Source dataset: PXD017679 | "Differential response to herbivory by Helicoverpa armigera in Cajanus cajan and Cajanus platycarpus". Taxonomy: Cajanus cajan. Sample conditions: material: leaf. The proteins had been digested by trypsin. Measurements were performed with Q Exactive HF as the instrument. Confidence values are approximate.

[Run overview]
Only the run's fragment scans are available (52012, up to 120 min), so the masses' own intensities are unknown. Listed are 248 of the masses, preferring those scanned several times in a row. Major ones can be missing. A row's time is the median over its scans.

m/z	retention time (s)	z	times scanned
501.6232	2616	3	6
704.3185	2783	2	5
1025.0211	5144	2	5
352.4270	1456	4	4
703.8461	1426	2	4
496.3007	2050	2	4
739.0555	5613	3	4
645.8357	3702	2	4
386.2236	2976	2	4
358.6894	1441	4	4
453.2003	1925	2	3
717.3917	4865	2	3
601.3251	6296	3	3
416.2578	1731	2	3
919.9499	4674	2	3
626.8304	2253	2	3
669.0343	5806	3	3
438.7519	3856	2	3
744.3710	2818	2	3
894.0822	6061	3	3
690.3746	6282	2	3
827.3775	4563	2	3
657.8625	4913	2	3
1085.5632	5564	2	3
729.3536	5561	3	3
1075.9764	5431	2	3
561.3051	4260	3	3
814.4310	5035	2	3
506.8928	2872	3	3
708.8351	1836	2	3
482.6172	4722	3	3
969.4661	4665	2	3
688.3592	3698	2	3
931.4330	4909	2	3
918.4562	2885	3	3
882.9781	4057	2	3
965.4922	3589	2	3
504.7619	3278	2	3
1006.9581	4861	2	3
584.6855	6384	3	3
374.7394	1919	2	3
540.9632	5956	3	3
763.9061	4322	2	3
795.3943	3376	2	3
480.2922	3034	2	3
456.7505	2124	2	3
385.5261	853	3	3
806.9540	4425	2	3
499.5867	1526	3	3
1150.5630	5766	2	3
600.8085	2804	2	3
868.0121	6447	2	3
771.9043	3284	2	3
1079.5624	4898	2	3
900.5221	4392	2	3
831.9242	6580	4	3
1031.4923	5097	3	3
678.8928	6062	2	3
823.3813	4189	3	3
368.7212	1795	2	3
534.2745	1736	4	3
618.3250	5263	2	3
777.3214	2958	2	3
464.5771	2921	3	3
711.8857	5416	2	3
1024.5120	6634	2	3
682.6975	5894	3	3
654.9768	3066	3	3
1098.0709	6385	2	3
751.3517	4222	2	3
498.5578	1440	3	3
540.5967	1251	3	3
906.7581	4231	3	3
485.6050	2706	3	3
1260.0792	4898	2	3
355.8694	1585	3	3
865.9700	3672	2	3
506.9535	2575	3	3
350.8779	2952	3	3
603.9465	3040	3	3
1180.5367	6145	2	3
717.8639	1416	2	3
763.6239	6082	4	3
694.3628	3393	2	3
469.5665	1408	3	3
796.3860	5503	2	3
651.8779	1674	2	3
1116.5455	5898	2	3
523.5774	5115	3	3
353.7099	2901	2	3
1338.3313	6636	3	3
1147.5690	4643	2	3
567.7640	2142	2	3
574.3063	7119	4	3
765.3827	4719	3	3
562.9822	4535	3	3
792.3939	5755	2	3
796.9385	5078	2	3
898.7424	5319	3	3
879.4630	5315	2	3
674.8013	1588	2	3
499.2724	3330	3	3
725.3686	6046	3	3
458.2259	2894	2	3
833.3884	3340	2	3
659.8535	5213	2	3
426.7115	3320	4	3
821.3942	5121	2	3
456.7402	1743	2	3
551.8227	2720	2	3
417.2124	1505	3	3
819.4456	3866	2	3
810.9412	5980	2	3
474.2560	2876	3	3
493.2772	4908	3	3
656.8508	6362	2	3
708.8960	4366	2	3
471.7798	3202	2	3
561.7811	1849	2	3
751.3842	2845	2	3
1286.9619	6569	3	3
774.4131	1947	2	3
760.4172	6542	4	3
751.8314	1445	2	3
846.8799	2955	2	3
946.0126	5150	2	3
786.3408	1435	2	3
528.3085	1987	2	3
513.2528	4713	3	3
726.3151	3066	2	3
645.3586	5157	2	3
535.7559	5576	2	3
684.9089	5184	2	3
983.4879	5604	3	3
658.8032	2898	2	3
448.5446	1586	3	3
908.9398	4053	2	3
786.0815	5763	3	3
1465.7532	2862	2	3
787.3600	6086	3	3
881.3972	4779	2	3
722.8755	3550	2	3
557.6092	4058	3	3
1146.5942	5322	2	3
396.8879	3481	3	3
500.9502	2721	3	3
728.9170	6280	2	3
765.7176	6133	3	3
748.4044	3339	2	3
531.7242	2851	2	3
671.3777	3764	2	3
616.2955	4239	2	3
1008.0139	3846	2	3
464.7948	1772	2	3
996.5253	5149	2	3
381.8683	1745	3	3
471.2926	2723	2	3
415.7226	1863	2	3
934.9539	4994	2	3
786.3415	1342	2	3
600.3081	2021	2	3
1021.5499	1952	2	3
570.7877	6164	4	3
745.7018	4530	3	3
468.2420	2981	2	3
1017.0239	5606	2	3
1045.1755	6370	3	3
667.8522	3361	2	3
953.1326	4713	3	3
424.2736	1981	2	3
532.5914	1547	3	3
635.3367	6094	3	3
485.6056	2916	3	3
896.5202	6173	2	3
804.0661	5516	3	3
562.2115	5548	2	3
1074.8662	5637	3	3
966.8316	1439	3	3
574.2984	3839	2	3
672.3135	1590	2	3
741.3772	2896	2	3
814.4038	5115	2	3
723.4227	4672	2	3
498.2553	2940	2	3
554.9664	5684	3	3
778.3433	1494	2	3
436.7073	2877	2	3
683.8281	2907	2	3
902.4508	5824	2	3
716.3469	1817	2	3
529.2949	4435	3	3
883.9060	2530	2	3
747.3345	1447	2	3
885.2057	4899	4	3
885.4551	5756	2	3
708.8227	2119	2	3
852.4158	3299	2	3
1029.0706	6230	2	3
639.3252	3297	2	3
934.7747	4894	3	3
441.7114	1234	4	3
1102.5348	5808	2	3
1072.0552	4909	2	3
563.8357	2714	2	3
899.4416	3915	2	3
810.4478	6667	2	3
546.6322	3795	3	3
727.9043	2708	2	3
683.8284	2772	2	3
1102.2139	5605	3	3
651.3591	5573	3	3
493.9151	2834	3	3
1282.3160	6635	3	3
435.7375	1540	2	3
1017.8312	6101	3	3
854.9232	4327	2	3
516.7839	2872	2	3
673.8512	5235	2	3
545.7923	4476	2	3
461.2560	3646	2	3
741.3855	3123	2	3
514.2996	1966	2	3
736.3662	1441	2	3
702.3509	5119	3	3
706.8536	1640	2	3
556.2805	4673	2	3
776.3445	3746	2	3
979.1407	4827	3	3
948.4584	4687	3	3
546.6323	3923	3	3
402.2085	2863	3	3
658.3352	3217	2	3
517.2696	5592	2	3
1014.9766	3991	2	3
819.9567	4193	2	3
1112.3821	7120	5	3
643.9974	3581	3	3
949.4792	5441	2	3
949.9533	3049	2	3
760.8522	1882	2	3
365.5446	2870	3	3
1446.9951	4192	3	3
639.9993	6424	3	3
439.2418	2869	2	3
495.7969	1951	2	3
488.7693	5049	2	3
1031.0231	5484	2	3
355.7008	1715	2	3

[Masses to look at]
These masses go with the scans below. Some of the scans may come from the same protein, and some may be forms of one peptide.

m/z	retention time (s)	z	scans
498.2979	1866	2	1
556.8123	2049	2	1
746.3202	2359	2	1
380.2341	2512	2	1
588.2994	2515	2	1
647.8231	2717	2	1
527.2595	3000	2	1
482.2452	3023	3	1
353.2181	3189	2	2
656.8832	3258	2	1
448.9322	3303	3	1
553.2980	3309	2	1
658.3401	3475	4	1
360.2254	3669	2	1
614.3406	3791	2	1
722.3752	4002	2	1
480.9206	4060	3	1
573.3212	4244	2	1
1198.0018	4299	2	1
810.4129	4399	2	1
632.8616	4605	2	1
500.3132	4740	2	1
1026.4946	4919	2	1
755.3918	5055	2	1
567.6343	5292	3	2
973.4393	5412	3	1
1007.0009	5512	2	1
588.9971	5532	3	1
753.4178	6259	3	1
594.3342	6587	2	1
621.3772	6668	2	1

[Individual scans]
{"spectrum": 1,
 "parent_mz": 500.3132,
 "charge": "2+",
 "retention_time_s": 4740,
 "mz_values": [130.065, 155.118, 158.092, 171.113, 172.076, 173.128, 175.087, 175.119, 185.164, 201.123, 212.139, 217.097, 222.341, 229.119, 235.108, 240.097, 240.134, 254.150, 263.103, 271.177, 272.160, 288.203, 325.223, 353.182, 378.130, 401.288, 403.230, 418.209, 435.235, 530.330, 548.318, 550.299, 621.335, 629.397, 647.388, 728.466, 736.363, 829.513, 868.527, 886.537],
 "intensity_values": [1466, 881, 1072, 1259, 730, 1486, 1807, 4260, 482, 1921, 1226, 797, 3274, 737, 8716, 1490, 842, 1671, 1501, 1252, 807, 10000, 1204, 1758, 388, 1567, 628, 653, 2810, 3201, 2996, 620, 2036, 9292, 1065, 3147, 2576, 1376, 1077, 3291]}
Interpreted peaks: y1 +R (175.119), y2 +L (288.203), y3 +L (401.288), y4 +E (530.330), y5 +V (629.397), y6 +V (728.466), y7 +T (829.513), y8 +G (886.537), b2 +LG (171.113), b3 +T (272.160), y1-NH3 (158.092), y2-NH3 (271.177), y8-H2O (868.527), b3-H2O (254.150), internal TV-CO (173.128), internal TV (201.123), internal VE (229.119)
Sequences that fit: {"LGTVVELLR": 0.99}
Probable second peptide in the scan: DFDAFDLR, 2+, precursor 499.73. Ions: b2 (263.103), b3 (378.130), y3 (403.230), y4 (550.299), y5 (621.335), y6 (736.363)

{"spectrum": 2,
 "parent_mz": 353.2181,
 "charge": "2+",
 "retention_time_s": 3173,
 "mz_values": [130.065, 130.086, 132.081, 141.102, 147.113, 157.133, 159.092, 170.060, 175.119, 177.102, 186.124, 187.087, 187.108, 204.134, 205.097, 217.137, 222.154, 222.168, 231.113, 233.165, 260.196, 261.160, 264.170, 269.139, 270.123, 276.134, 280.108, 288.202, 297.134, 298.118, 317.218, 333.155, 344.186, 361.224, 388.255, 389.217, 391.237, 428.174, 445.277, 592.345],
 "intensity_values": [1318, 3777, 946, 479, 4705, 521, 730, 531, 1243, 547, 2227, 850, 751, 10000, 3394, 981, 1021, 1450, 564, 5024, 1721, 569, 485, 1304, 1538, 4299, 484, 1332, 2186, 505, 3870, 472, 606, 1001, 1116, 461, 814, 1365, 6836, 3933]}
Interpreted peaks: y1 +K (147.113), y2 +G (204.134), y3 +I (317.218), y4 +A (388.255), y5 +G (445.277), y6 +F (592.345), b2 +LF (261.160), b4 +GA (389.217), y1-NH3 (130.086), y2-H2O (186.124), y2-NH3 (187.108), a2 (233.165), a4 (361.224), internal FG-CO (177.102), internal FG (205.097), internal FGA (276.134)
Sequences that fit: {"LFGAIGK": 0.99}

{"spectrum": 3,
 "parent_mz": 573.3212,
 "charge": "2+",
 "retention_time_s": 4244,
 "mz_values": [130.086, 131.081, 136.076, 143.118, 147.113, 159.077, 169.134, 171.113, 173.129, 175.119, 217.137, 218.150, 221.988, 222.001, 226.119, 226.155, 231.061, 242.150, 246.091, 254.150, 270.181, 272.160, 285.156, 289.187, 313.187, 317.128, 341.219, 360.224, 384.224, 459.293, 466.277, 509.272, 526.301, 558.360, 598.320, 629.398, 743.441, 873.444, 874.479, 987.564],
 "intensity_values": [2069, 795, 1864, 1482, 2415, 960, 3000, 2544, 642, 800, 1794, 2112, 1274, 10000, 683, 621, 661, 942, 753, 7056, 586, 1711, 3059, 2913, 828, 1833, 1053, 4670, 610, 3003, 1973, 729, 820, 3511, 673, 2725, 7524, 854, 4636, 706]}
Interpreted peaks: y1 +K (147.113), y2 +A (218.150), y3 +A (289.187), y4 +A (360.224), y5 +V (459.293), y6 +V (558.360), y7 +A (629.398), y8 +N (743.441), y9 +M (874.479), y10 +L (987.564), b2 +GT (159.077), b3 +L (272.160), y1-NH3 (130.086), b3-H2O (254.150), a2 (131.081), internal AV-CO (143.118), internal AV (171.113), internal VAA (242.150), internal MN (246.091), internal AVV (270.181), internal NAV (285.156), internal VAAA (313.187), internal MNA (317.128), internal AVVA (341.219), internal NAVV (384.224)
Sequences that fit: {"GTLMNAVVAAAK": 0.99}

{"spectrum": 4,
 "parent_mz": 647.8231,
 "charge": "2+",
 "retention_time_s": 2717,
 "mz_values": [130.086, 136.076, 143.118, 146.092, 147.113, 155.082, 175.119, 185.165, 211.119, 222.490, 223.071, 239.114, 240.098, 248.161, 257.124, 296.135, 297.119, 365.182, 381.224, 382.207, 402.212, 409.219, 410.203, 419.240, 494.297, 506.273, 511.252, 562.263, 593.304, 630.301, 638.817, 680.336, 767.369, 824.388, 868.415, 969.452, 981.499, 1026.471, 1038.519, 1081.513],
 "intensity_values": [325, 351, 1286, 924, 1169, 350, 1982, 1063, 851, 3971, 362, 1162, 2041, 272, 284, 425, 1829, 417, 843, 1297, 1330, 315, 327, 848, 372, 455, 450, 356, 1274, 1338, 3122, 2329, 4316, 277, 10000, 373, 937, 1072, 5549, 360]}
Interpreted peaks: y1 +R (175.119), y3 +PF (419.240), y4 +S (506.273), y5 +S (593.304), y6 +S (680.336), y7 +S (767.369), y8 +T (868.415), y9 +I (981.499), y10 +G (1038.519), b2 +QQ (257.124), y3-NH3 (402.212), b2-H2O (239.114), b2-NH3 (240.098), b3-H2O (296.135), b3-NH3 (297.119), b4-H2O (409.219), b4-NH3 (410.203), b5-NH3 (511.252), prec-H2O 2+ (638.817)
Sequences that fit: {"QQGITSSSSPFR": 0.99}

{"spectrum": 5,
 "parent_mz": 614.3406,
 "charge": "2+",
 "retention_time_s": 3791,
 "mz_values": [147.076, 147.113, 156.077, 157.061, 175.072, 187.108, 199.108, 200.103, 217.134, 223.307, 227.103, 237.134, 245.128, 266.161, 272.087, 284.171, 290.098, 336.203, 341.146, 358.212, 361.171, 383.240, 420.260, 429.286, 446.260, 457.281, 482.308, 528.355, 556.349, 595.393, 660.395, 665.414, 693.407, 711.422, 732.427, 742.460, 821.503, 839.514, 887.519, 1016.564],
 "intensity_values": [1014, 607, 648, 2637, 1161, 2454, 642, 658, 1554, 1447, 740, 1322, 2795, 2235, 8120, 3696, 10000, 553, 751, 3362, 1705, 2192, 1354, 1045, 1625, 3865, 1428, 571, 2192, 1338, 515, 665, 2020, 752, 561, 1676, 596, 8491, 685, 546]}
Interpreted peaks: y1 +K (147.113), y2 +H (284.171), y3 +V (383.240), y4 +V (482.308), y5 +I (595.393), y6 +F (742.460), y7 +P (839.514), y7 2+ (420.260), b2 +SS (175.072), b3 +D (290.098), y2-H2O (266.161), b2-H2O (157.061), b3-H2O (272.087), a2 (147.076), internal PF-CO (217.134), internal VH (237.134), internal PF (245.128), internal VVH (336.203), internal PFI (358.212), internal VPFI (457.281), internal PFIVV (556.349), internal PFIVVH (693.407)
Sequences that fit: {"SSDVPFIVVHK": 0.99}

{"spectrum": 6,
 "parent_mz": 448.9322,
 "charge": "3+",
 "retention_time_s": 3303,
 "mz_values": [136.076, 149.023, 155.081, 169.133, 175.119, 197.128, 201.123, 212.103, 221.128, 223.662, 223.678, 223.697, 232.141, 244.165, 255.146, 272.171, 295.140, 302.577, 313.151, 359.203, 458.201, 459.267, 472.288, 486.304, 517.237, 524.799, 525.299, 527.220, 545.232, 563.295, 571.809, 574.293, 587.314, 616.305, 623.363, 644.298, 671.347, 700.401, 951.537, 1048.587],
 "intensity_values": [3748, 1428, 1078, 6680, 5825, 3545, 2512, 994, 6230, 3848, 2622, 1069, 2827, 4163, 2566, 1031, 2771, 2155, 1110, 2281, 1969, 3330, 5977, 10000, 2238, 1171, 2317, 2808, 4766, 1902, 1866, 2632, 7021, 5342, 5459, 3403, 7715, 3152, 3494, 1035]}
Interpreted peaks: y1 +R (175.119), y4 +PLT (486.304), y5 +H (623.363), y9 (951.537), y10 +P (1048.587), y10 2+ (524.799), b2 +VP (197.128), a2 (169.133), internal PGG (212.103), internal PGGT (313.151), internal PGGTIH (563.295), y10 2+ M+1 (525.299)
Sequences that fit: {"VPVPGGTIHPLTR at M+1": 0.99}

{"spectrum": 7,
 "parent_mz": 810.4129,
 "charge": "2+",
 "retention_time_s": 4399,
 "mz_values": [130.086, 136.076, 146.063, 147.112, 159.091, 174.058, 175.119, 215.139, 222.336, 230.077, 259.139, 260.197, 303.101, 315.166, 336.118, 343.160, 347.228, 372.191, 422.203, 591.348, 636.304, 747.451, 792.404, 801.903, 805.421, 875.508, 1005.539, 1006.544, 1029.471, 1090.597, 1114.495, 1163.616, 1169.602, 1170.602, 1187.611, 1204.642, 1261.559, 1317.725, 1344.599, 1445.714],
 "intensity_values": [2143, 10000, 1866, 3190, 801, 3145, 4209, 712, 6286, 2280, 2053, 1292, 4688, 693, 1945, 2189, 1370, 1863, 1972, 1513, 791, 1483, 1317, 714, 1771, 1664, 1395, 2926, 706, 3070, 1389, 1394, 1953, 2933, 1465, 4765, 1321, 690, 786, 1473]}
Interpreted peaks: y1 +K (147.112), y2 +I (260.197), y3 +S (347.228), y5 +PF (591.348), y6 +R (747.451), y7 +Q (875.508), y9 +SQ (1090.597), y10 +N (1204.642), y11 +L (1317.725), b1 +(+42.01)-M (174.058), b2 +E (303.101), b8 (1029.471), y1-NH3 (130.086), y10-NH3 (1187.611), a1 (146.063), prec-NH3 2+ (801.903), internal LNS (315.166)
Sequences that fit: {"(+42.01)-MELNSQQRPFSIK": 0.99}

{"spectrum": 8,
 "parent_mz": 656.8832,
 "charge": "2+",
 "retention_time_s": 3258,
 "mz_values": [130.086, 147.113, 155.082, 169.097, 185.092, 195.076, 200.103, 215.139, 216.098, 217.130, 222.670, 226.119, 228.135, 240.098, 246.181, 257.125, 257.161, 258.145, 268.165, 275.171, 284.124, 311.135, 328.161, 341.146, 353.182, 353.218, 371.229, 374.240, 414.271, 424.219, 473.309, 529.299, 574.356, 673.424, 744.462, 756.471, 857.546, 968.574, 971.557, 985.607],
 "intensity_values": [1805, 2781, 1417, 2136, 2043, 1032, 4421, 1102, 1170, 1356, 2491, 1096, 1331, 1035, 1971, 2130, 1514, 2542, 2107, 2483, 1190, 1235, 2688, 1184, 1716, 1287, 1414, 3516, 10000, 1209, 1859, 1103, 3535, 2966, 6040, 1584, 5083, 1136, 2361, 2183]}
Interpreted peaks: y1 +K (147.113), y2 +Q (275.171), y3 +V (374.240), y4 +V (473.309), y5 +T (574.356), y6 +V (673.424), y7 +A (744.462), y8 +L (857.546), y9 +Q (985.607), b3 +AGA (200.103), b4 +Q (328.161), y1-NH3 (130.086), y2-H2O (257.161), y2-NH3 (258.145), y9-NH3 (968.574), b4-NH3 (311.135), internal VQ (228.135), internal QQ (257.125), internal AVTV (371.229)
Sequences that fit: {"AGAQQLAVTVVQK": 0.99}

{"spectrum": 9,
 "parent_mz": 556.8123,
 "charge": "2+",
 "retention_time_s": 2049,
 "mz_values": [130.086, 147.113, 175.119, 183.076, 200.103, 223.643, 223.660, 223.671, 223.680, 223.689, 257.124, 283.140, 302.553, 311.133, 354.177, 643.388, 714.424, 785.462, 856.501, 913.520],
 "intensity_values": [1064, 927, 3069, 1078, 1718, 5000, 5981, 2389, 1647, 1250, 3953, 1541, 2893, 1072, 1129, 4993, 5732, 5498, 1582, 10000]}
Interpreted peaks: y1 +R (175.119), y6 (643.388), y7 +A (714.424), y8 +A (785.462), y9 +A (856.501), y10 +G (913.520), b2 +AQ (200.103), b3 +G (257.124), b2-NH3 (183.076), b4-NH3 (311.133)
Sequences that fit: {"AQGAAAGVVVNR": 0.99}

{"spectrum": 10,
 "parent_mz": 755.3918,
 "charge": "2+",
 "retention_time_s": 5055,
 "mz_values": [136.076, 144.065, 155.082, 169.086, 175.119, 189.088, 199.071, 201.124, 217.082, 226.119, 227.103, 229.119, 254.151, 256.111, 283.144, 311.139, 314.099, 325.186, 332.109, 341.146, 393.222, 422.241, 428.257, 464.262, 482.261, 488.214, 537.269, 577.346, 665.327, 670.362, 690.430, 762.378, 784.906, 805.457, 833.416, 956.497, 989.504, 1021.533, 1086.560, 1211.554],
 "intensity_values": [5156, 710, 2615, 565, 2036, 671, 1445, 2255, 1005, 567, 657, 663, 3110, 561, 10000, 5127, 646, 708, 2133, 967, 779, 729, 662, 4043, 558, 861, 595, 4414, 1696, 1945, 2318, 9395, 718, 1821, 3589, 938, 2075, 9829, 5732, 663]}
Interpreted peaks: y3 +FQK (422.241), y4 +D (537.269), y5 +Q (665.327), y6 +P (762.378), y7 +A (833.416), y9 +GV (989.504), y10 +P (1086.560), b2 +FY (311.139), b9-NH3 (956.497), a2 (283.144), internal PG (155.082), internal PQ (226.119), internal PGV (254.151), internal PGVA (325.186), internal PQD (341.146), internal PQDF (488.214), immonium Y (136.076)
Sequences that fit: {"FYLPGVAPQDFQK": 0.99}

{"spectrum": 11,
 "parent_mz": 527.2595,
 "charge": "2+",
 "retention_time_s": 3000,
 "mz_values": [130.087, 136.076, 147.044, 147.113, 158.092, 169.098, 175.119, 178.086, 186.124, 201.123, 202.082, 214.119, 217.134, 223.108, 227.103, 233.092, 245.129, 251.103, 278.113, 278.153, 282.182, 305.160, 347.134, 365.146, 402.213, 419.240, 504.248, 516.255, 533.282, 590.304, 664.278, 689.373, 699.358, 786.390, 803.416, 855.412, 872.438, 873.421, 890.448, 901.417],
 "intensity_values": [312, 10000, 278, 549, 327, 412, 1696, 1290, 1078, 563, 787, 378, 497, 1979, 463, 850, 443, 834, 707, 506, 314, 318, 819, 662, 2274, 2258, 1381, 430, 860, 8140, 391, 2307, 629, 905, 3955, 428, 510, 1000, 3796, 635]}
Interpreted peaks: y1 +R (175.119), y3 +PF (419.240), y4 +N (533.282), y5 +G (590.304), y6 +V (689.373), y7 +N (803.416), y7 2+ (402.213), y8 +S (890.448), b2 +YS (251.103), b3 +N (365.146), y1-NH3 (158.092), y2-NH3 (305.160), y4-NH3 (516.255), y7-NH3 (786.390), y8-H2O (872.438), y8-NH3 (873.421), b2-H2O (233.092), b3-H2O (347.134), a2 (223.108), internal NV-CO (186.124), internal SN (202.082), internal NV (214.119), internal PF-CO (217.134), internal PF (245.129), immonium Y (136.076)
Sequences that fit: {"YSNVGNPFR": 0.99}

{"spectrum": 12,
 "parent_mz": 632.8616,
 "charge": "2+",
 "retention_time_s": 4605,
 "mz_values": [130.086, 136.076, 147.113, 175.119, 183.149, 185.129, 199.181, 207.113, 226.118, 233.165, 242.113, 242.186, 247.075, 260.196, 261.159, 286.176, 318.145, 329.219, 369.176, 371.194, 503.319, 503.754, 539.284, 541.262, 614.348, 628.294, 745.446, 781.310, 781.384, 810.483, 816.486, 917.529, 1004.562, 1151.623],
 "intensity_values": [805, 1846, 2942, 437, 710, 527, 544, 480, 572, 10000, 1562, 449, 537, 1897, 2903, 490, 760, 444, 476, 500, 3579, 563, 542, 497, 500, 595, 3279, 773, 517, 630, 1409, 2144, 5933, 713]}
Interpreted peaks: y1 +K (147.113), y2 +L (260.196), y5 +GSV (503.319), y7 +LE (745.446), y8 +A (816.486), y9 +T (917.529), y10 +S (1004.562), y11 +F (1151.623), b2 +IF (261.159), y1-NH3 (130.086), y2-H2O (242.186), y6-H2O (614.348), a2 (233.165), internal AL (185.129), internal TAL (286.176), internal ALEG (371.194)
Sequences that fit: {"IFSTALEGSVLK": 0.99}

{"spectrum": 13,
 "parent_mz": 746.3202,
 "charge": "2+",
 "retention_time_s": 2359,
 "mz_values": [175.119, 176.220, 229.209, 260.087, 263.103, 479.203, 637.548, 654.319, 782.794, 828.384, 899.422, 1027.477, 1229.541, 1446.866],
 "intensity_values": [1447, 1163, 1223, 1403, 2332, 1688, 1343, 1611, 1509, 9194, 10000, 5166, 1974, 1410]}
Interpreted peaks: y1 +R (175.119), y6 (654.319), y8 +SS (828.384), y9 +A (899.422), y11 +GA (1027.477), y13 +SD (1229.541), b2 +FD (263.103), internal SDG (260.087)
Sequences that fit: {"FDSDGAASSAASSYR": 0.90}

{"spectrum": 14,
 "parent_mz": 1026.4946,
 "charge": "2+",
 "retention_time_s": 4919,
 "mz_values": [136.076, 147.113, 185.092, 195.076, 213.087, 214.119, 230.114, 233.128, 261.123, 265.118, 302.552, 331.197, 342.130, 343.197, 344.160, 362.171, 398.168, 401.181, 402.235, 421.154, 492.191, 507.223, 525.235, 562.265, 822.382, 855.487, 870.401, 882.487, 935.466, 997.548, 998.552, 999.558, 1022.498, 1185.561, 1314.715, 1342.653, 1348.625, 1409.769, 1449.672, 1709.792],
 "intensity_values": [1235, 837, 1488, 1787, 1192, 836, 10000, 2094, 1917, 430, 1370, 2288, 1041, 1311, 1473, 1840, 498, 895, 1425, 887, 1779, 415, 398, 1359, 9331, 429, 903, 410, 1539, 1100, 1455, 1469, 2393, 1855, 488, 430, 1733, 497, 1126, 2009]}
Interpreted peaks: y1 +K (147.113), y3 +PS (331.197), y4 +A (402.235), y5 +C(+57.02) (562.265), y7 +PY (822.382), y8 +L (935.466), y9 +S (1022.498), y10 +Y (1185.561), y11 +Y (1348.625), y12 +T (1449.672), y14 +PY (1709.792), b2 +TQ (230.114), b3 +L (343.197), b2-NH3 (213.087), internal PS (185.092), internal PY-CO (233.128), internal PY (261.123), internal YT (265.118), internal PYT-H2O (344.160), internal PYT (362.171), internal PYC(+57.02) (421.154), internal PYC(+57.02)A (492.191), internal PYTY (525.235), immonium Y (136.076)
Sequences that fit: {"TQLPYTYYSLPYC(+57.02)APSK": 0.99}

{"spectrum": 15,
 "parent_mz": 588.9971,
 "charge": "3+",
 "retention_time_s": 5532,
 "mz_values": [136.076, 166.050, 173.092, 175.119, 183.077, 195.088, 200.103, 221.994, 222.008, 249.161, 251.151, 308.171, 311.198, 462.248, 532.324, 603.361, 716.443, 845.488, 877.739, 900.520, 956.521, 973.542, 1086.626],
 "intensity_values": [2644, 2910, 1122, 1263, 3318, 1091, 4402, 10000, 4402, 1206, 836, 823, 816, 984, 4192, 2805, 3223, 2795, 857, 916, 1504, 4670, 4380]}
Interpreted peaks: y1 +R (175.119), y4 +PFL (532.324), y5 +A (603.361), y6 +I (716.443), y7 +E (845.488), y8 +Q (973.542), y9 +L (1086.626), b2 +AQ (200.103), y8-NH3 (956.521), b2-NH3 (183.077), internal TA (173.092), internal GH (195.088), internal HL (251.151), internal LGH (308.171)
Sequences that fit: {"AQTALGHLQEIAPFLR": 0.99}

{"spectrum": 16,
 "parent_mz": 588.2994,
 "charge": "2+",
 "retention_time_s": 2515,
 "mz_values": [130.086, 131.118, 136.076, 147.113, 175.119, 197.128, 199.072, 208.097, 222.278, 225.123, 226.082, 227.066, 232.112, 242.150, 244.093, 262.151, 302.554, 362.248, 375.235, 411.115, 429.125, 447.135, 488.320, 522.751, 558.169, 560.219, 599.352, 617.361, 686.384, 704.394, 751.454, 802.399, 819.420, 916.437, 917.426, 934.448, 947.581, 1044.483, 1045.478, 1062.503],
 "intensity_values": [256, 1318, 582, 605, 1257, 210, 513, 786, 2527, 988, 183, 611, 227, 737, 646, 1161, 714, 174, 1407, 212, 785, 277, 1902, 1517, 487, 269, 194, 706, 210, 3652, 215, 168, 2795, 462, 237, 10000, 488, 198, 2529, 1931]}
Interpreted peaks: y1 +R (175.119), y2 +S (262.151), y3 +I (375.235), y4 +I (488.320), y5 +E (617.361), y6 +S (704.394), y7 +D (819.420), y8 +D (934.448), y9 +Q (1062.503), b2 +IQ (242.150), y5-H2O (599.352), y6-H2O (686.384), y7-NH3 (802.399), y8-H2O (916.437), y8-NH3 (917.426), y9-NH3 (1045.478), y9-H2O 2+ (522.751), b2-NH3 (225.123), internal QD (244.093), internal DDSE (447.135)
Sequences that fit: {"IQDDSEIISR": 0.99}

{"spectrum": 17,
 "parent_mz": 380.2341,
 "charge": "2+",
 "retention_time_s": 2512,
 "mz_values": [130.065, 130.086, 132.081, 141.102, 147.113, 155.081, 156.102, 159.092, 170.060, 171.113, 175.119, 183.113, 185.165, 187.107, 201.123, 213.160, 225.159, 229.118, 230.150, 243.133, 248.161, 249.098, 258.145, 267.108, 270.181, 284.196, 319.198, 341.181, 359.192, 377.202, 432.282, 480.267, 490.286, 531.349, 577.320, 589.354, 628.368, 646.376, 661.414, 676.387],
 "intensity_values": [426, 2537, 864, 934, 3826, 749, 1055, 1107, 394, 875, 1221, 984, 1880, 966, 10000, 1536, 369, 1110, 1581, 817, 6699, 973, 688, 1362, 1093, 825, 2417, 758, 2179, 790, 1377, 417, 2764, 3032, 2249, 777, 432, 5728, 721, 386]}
Interpreted peaks: y1 +K (147.113), y2 +T (248.161), y3 +E (377.202), y4 +L (490.286), y5 +V (589.354), y6 +G (646.376), b2 +IG (171.113), b3 +V (270.181), y1-NH3 (130.086), y2-H2O (230.150), y3-H2O (359.192), y6-H2O (628.368), internal VL-CO (185.165), internal VL (213.160), internal LE (243.133)
Sequences that fit: {"IGVLETK": 0.99}

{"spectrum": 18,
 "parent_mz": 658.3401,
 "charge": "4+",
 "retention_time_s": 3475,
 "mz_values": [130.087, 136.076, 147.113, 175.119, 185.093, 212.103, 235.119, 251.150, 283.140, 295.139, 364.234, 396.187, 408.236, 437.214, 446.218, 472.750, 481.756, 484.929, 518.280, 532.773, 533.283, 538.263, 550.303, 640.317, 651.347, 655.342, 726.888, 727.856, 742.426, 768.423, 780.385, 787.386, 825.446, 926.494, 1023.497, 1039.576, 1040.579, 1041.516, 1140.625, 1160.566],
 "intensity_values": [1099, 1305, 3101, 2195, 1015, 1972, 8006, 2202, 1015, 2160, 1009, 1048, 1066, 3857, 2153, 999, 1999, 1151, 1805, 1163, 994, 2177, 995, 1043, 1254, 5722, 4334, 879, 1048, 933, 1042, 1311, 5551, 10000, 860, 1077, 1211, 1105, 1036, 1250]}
Interpreted peaks: y1 +K (147.113), y4 +ELE (518.280), y5 +H (655.342), y6 +I (768.423), y7 +G (825.446), y8 +T (926.494), y9 +I (1039.576), y10 +T (1140.625), y14 2+ (726.888), y14 3+ (484.929), b2 +HP (235.119), b5 +GQL (533.283), b8 2+ +KDD (446.218), y1-NH3 (130.087), b8-H2O 2+ (437.214), b11-H2O (1160.566), b16-H2O 2+ (787.386), internal SP (185.093), internal PGG (212.103), internal IH (251.150), internal PGQ (283.140), y9 M+1 (1040.579)
Sequences that fit: {"HPGQLKDDVTSPGGTTITGIHELEK": 0.99}

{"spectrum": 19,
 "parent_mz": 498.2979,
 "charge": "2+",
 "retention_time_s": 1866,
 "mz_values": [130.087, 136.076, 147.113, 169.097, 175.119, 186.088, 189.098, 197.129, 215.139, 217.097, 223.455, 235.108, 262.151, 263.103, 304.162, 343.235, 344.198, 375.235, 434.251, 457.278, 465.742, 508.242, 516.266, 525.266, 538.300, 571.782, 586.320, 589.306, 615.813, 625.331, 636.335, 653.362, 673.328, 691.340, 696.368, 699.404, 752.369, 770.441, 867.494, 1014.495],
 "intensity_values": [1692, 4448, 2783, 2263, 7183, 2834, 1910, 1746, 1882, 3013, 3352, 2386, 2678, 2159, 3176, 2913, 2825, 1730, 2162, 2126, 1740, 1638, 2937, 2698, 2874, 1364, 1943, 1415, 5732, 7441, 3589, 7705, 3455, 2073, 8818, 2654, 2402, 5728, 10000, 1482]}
Interpreted peaks: y1 +K (147.113), y3 +PV (343.235), y4 +N (457.278), y5 +E (586.320), y6 +I (699.404), y7 +A (770.441), y8 +P (867.494), y8 2+ (434.251), b6 (653.362), y1-NH3 (130.087), b4-NH3 2+ (197.129), b6-NH3 (636.335), internal PAIEN (525.266)
Sequences that fit: {"KPAIENPVK": 0.99}

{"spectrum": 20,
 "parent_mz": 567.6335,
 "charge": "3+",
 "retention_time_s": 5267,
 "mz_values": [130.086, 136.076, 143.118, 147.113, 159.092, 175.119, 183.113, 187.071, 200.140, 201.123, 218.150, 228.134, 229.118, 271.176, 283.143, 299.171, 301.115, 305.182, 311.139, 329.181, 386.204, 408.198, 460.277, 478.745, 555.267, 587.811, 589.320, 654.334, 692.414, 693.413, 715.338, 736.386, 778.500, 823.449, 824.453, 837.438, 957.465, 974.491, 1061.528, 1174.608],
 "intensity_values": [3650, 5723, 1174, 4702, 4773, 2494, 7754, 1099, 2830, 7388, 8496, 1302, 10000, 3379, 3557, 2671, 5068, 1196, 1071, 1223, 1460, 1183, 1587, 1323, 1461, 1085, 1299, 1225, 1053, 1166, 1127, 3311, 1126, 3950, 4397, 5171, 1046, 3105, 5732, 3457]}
Interpreted peaks: none made
Sequences that fit: not identified

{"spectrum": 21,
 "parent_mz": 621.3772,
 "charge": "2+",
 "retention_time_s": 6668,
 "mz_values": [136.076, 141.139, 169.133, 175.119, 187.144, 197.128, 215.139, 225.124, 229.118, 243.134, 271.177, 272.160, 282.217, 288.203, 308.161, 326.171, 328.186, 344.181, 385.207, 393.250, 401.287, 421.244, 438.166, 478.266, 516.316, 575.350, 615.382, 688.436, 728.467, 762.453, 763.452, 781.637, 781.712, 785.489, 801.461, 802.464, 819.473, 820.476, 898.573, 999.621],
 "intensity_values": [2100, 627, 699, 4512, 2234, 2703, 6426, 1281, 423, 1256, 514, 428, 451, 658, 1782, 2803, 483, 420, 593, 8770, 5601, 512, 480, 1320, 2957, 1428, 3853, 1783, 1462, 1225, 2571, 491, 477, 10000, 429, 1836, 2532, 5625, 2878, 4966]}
Interpreted peaks: y1 +R (175.119), y2 +L (288.203), y3 +L (401.287), y4 +D (516.316), y5 +V (615.382), y6 +L (728.467), y7 +G (785.489), y7 2+ (393.250), y8 +L (898.573), y9 +T (999.621), b2 +EI (243.134), b3 +T (344.181), y2-NH3 (271.177), b2-H2O (225.124), b3-H2O (326.171), a2 (215.139), internal DL (229.118), internal TLG (272.160), internal LVD (328.186), internal GLVD (385.207)
Sequences that fit: {"EITLGLVDLLR": 0.75}

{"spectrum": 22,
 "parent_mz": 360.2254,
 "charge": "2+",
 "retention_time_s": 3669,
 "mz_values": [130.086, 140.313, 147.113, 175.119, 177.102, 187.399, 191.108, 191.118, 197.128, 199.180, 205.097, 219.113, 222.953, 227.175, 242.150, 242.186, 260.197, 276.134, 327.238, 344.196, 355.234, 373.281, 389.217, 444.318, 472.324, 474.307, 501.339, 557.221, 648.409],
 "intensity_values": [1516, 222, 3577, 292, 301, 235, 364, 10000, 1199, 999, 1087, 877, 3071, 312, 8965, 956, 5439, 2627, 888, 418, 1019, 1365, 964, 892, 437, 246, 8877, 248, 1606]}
Interpreted peaks: y1 +K (147.113), y2 +L (260.197), y3 +L (373.281), y4 +A (444.318), y5 +G (501.339), y6 +F (648.409), b2 +AF (219.113), b3 +G (276.134), y1-NH3 (130.086), y2-H2O (242.186), a2 (191.118), internal FG-CO (177.102), internal LL-CO (199.180), internal FG (205.097), internal LL (227.175), internal GAL (242.150), internal GALL (355.234), internal FGAL (389.217)
Sequences that fit: {"AFGALLK": 0.99}

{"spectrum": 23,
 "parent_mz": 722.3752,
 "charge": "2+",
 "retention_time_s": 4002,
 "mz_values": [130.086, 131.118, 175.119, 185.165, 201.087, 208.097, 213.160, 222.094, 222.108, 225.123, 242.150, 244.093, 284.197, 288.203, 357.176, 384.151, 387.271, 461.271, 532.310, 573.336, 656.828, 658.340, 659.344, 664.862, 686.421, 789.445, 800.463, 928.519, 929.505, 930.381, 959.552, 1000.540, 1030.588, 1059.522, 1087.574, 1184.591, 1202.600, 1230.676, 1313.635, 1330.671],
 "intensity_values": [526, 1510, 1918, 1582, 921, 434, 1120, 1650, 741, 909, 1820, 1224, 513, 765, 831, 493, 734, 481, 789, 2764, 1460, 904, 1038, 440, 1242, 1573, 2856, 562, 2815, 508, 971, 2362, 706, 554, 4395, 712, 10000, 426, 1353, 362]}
Interpreted peaks: y1 +R (175.119), y2 +L (288.203), y3 +V (387.271), y5 +GE (573.336), y6 +L (686.421), y7 +N (800.463), y8 +E (929.505), y9 +A (1000.540), y10 +S (1087.574), y11 +D (1202.600), y12 +Q (1330.671), b2 +IQ (242.150), b3 +D (357.176), y11-H2O (1184.591), y12-NH3 (1313.635), y12-H2O 2+ (656.828), b2-NH3 (225.123), internal VL-CO (185.165), internal AE (201.087), internal VL (213.160), internal QD (244.093)
Sequences that fit: {"IQDSAENLGEVLR": 0.99}

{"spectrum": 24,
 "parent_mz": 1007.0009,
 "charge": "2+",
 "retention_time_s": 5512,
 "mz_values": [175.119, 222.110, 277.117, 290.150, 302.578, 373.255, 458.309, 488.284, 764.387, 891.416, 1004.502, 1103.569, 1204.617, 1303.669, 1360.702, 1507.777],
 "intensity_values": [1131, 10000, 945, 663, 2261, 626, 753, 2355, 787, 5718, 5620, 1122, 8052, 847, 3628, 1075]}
Interpreted peaks: y1 +R (175.119), y3 +VV (373.255), y4 +D (488.284), y8 (891.416), y9 +L (1004.502), y10 +V (1103.569), y11 +T (1204.617), y13 +GV (1360.702), y14 +F (1507.777), b3 +AAF (290.150), internal FE (277.117)
Sequences that fit: {"AAFESFGVTVLSSNDDVVR": 0.99}

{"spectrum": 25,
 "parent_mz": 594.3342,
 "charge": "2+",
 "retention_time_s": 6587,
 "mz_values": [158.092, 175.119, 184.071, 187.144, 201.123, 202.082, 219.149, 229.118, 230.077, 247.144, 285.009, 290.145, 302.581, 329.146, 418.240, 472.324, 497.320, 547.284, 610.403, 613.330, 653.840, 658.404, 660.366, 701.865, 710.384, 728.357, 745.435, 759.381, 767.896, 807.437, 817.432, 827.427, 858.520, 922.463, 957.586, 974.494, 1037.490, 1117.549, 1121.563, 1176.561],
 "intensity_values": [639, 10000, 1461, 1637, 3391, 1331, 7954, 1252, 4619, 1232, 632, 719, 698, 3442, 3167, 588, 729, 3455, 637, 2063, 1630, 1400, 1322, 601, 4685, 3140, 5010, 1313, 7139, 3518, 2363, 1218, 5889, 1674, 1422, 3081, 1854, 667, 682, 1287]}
Interpreted peaks: y1 +R (175.119), y4 +LLA (472.324), y5 +W (658.404), y6 +S (745.435), y7 +L (858.520), y8 +V (957.586), b2 +ND (230.077), b3 +V (329.146), y1-NH3 (158.092), a2 (202.082)
Sequences that fit: {"NDVLSWLLAR at M+1": 0.99}

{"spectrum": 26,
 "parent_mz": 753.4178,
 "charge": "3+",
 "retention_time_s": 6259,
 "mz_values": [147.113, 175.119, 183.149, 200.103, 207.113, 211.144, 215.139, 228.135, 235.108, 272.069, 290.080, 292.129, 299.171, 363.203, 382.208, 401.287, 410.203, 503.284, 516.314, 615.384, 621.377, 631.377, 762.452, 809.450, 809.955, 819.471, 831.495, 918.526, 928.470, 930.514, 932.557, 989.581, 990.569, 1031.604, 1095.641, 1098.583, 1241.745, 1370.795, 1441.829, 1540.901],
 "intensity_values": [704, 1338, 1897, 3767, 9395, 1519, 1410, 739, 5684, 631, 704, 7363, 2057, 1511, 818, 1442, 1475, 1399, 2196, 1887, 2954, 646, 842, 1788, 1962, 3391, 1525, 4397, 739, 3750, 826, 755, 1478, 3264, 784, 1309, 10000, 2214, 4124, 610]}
Interpreted peaks: y1 +K (147.113), y4 +DQL (503.284), y5 +K (631.377), y7 +SL (831.495), y8 +S (918.526), y9 +L (1031.604), y9 2+ (516.314), y11 +PI (1241.745), y11 2+ (621.377), y12 +E (1370.795), y13 +A (1441.829), y14 +V (1540.901), b2 +SF (235.108), b3 +G (292.129), a2 (207.113), internal PI-CO (183.149), internal AQ (200.103), internal PI (211.144), internal QV (228.135), internal AQV (299.171)
Sequences that fit: {"SFGVGAAQVAEPILSSLKDQLK": 0.99}

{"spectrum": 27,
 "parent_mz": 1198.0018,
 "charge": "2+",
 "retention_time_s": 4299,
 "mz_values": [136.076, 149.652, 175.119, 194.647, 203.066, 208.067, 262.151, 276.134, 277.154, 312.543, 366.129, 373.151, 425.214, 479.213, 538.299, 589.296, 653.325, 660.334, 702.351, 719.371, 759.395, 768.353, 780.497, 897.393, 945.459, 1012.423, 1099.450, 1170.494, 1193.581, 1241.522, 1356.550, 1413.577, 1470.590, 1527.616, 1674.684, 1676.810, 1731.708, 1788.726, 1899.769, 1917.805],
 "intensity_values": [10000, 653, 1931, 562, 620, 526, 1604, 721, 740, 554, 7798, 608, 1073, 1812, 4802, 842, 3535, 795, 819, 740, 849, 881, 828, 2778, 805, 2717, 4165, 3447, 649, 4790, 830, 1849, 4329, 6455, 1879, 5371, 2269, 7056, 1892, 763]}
Interpreted peaks: y1 +R (175.119), y2 +S (262.151), y3 +Y (425.214), y4 +L (538.299), y5 +D (653.325), y6 +D (768.353), y7 +E (897.393), y8 +D (1012.423), y9 +S (1099.450), y10 +A (1170.494), y11 +A (1241.522), y12 +D (1356.550), y13 +G (1413.577), y14 +G (1470.590), y15 +G (1527.616), y16 +F (1674.684), y17 +G (1731.708), y18 +G (1788.726), b2 +SD (203.066), b3 +Y (366.129), b4 +L (479.213), y19-NH3 (1899.769), internal YL (277.154), immonium Y (136.076)
Sequences that fit: {"SDYLQGGFGGGDAASDEDDLYSR": 0.99}

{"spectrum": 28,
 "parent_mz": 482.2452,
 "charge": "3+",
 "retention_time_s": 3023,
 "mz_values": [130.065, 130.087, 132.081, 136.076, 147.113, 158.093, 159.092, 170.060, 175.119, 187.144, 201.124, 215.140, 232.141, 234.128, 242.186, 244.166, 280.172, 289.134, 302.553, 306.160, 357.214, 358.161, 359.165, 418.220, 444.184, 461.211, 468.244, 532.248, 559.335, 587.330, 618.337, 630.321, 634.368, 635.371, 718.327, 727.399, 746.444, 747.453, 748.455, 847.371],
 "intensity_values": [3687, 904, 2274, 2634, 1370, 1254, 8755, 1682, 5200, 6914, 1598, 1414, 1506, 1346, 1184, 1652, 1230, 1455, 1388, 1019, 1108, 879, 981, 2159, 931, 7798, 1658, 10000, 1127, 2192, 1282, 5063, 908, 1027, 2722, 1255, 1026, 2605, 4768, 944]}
Interpreted peaks: y1 +R (175.119), y4 +GND (461.211), y5 +A (532.248), y6 +W (718.327), y7 +E (847.371), b2 +LK (242.186), b3 +D (357.214), b6 +LQE (727.399), y1-NH3 (158.093), y4-NH3 (444.184), immonium W (159.092)
Sequences that fit: {"LKDLQEWAGNDR": 0.99}

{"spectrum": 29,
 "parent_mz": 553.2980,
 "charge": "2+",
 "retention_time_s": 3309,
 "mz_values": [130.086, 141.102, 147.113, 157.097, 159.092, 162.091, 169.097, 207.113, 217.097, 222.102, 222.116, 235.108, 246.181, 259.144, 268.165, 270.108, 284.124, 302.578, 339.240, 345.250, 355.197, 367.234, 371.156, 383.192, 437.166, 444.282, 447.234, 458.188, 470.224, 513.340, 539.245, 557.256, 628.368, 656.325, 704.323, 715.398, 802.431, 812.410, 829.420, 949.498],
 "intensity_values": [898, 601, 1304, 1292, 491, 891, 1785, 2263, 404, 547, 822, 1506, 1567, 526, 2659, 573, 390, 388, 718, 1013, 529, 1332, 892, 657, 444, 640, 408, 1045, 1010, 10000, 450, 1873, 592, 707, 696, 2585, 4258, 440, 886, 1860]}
Interpreted peaks: y1 +K (147.113), y2 +V (246.181), y3 +V (345.250), y5 +PA (513.340), y6 +D (628.368), y7 +S (715.398), y8 +S (802.431), y9 +F (949.498), b2 +GV (157.097), y1-NH3 (130.086), internal PA-CO (141.102), internal PA (169.097), internal FS-CO (207.113), internal FS-H2O (217.097), internal FS (235.108), internal PAV (268.165), internal DPA (284.124), internal PAVV (367.234), internal SDPA (371.156), internal DPAV (383.192), internal FSSD (437.166)
Sequences that fit: {"GVFSSDPAVVK": 0.99}

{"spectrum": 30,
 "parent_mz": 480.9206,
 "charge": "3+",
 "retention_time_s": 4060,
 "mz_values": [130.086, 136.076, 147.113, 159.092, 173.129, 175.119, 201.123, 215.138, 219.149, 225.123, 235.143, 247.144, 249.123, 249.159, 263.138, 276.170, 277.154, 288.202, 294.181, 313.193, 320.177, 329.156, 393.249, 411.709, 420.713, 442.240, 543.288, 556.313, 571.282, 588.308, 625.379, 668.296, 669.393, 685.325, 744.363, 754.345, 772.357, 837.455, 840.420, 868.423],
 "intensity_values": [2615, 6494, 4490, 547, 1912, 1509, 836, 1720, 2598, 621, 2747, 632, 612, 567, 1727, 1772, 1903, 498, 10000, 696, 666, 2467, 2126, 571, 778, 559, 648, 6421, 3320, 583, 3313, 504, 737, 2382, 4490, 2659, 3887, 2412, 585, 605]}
Interpreted peaks: y1 +K (147.113), y2 +F (294.181), y3 +V (393.249), y4 +Y (556.313), y5 +L (669.393), b3 +GDR (329.156), b4 +I (442.240), b5 +E (571.282), b6 +N (685.325), b7 +S (772.357), y1-NH3 (130.086), y2-H2O (276.170), y2-NH3 (277.154), b6-NH3 (668.296), b7-H2O (754.345), b8-NH3 (868.423), a5 (543.288), a7 (744.363), internal SL-CO (173.129), internal SL (201.123), internal VF-CO (219.149), internal YV-CO (235.143), internal VF (247.144), internal YV (263.138), immonium Y (136.076)
Sequences that fit: {"GDRIENSLYVFK": 0.99}

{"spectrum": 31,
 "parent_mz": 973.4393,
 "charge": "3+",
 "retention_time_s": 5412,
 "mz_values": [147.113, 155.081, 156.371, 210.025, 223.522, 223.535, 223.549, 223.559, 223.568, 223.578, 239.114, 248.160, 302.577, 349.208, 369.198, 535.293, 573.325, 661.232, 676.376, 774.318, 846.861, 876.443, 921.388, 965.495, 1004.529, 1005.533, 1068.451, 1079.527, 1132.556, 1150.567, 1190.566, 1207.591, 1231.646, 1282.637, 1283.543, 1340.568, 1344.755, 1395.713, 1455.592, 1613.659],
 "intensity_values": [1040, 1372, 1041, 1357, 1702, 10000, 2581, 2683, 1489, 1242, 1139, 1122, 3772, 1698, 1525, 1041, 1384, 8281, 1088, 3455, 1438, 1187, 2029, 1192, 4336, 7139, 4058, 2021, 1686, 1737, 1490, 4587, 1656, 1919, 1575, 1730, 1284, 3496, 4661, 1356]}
Interpreted peaks: none made
Sequences that fit: unidentified

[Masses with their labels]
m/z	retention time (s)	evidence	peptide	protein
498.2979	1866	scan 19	KPAIENPVK	Transmembrane 9 superfamily member (A0A151RNX3)
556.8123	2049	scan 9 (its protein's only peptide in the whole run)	AQGAAAGVVVNR	Polyol transporter 5 (A0A151TG95) (rests on one peptide)
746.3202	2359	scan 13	FDSDGAASSAASSYR	Exocyst subunit Exo70 family protein (A0A151S6M4)
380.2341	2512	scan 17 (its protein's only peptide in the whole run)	IGVLETK	Peroxisomal and mitochondrial division factor 2 (A0A151U232) (rests on one peptide)
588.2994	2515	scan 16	IQDDSEIISR	Uncharacterized protein (A0A151RMQ8)
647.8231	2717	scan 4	QQGITSSSSPFR	Monoglyceride lipase (A0A151T1Z7)
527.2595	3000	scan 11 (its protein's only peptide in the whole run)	YSNVGNPFR	Uncharacterized protein (A0A151SIW7) (rests on one peptide)
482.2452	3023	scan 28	LKDLQEWAGNDR	Pyrroline-5-carboxylate reductase (A0A151RUX3)
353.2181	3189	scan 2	LFGAIGK	Pyrroline-5-carboxylate reductase (A0A151RUX3)
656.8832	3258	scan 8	AGAQQLAVTVVQK	RAN GTPase-activating protein 2 (A0A151U6Z3)
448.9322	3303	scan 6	VPVPGGTIHPLTR at M+1	Exocyst subunit Exo70 family protein (A0A151S6M4)
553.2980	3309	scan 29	GVFSSDPAVVK	Translocon-associated protein subunit beta (A0A151T973)
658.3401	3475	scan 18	HPGQLKDDVTSPGGTTITGIHELEK	Pyrroline-5-carboxylate reductase (A0A151RUX3)
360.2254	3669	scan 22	AFGALLK	RAN GTPase-activating protein 2 (A0A151U6Z3)
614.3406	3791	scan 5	SSDVPFIVVHK	Translocon-associated protein subunit beta (A0A151T973)
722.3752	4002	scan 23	IQDSAENLGEVLR	Transmembrane 9 superfamily member (A0A151RNX3)
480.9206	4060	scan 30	GDRIENSLYVFK	Transmembrane 9 superfamily member (A0A151RNX3)
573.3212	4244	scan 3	GTLMNAVVAAAK	Pyrroline-5-carboxylate reductase (A0A151RUX3)
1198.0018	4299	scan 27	SDYLQGGFGGGDAASDEDDLYSR	26S protease regulatory subunit 6B isogeny (A0A151U9T4)
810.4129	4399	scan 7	(+42.01)-MELNSQQRPFSIK	RAN GTPase-activating protein 2 (A0A151U6Z3)
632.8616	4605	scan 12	IFSTALEGSVLK	RAN GTPase-activating protein 2 (A0A151U6Z3)
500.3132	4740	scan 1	LGTVVELLR	Monoglyceride lipase (A0A151T1Z7)
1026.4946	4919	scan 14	TQLPYTYYSLPYC(+57.02)APSK	Transmembrane 9 superfamily member (A0A151RNX3)
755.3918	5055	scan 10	FYLPGVAPQDFQK	Transmembrane 9 superfamily member (A0A151RNX3)
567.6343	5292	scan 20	unassigned	-
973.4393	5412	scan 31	unassigned	-
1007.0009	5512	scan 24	AAFESFGVTVLSSNDDVVR	Pyrroline-5-carboxylate reductase (A0A151RUX3)
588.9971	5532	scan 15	AQTALGHLQEIAPFLR	Uncharacterized protein (A0A151RMQ8)
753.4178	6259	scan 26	SFGVGAAQVAEPILSSLKDQLK	RAN GTPase-activating protein 2 (A0A151U6Z3)
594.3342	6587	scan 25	NDVLSWLLAR at M+1	Monoglyceride lipase (A0A151T1Z7)
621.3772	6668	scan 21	EITLGLVDLLR (uncertain)	-

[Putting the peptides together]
- Scans 1, 4 and 25: 3 peptides of Monoglyceride lipase (KK1_023519, A0A151T1Z7). These scans cover residues 28-39, 231-239 and 309-318 of its 322 residues.
- Scans 2, 3, 18, 24 and 28: 5 peptides of Pyrroline-5-carboxylate reductase (KK1_032072, A0A151RUX3). These scans cover residues 52-70, 110-121, 157-163, 228-252 and 257-268 of its 274 residues.
- Scans 5 and 29: 2 peptides of Translocon-associated protein subunit beta (KK1_018155, A0A151T973). These scans cover residues 25-35 and 110-120 of its 192 residues.
- Scans 6 and 13: 2 peptides of Exocyst subunit Exo70 family protein (KK1_027722, A0A151S6M4). These scans cover residues 130-144 and 348-360 of its 608 residues.
- Scans 7, 8, 12, 22 and 26: 5 peptides of RAN GTPase-activating protein 2 (KK1_007750, A0A151U6Z3). These scans cover residues 1-13, 161-182, 204-215, 231-237 and 452-464 of its 532 residues.
- Scans 10, 14, 19, 23 and 30: 5 peptides of Transmembrane 9 superfamily member (KK1_034295, A0A151RNX3). These scans cover residues 23-35, 51-92 and 468-476 of its 636 residues.
- Scans 15 and 16: 2 peptides of Uncharacterized protein (KK1_034726, A0A151RMQ8). These scans cover residues 265-274 and 364-379 of its 390 residues.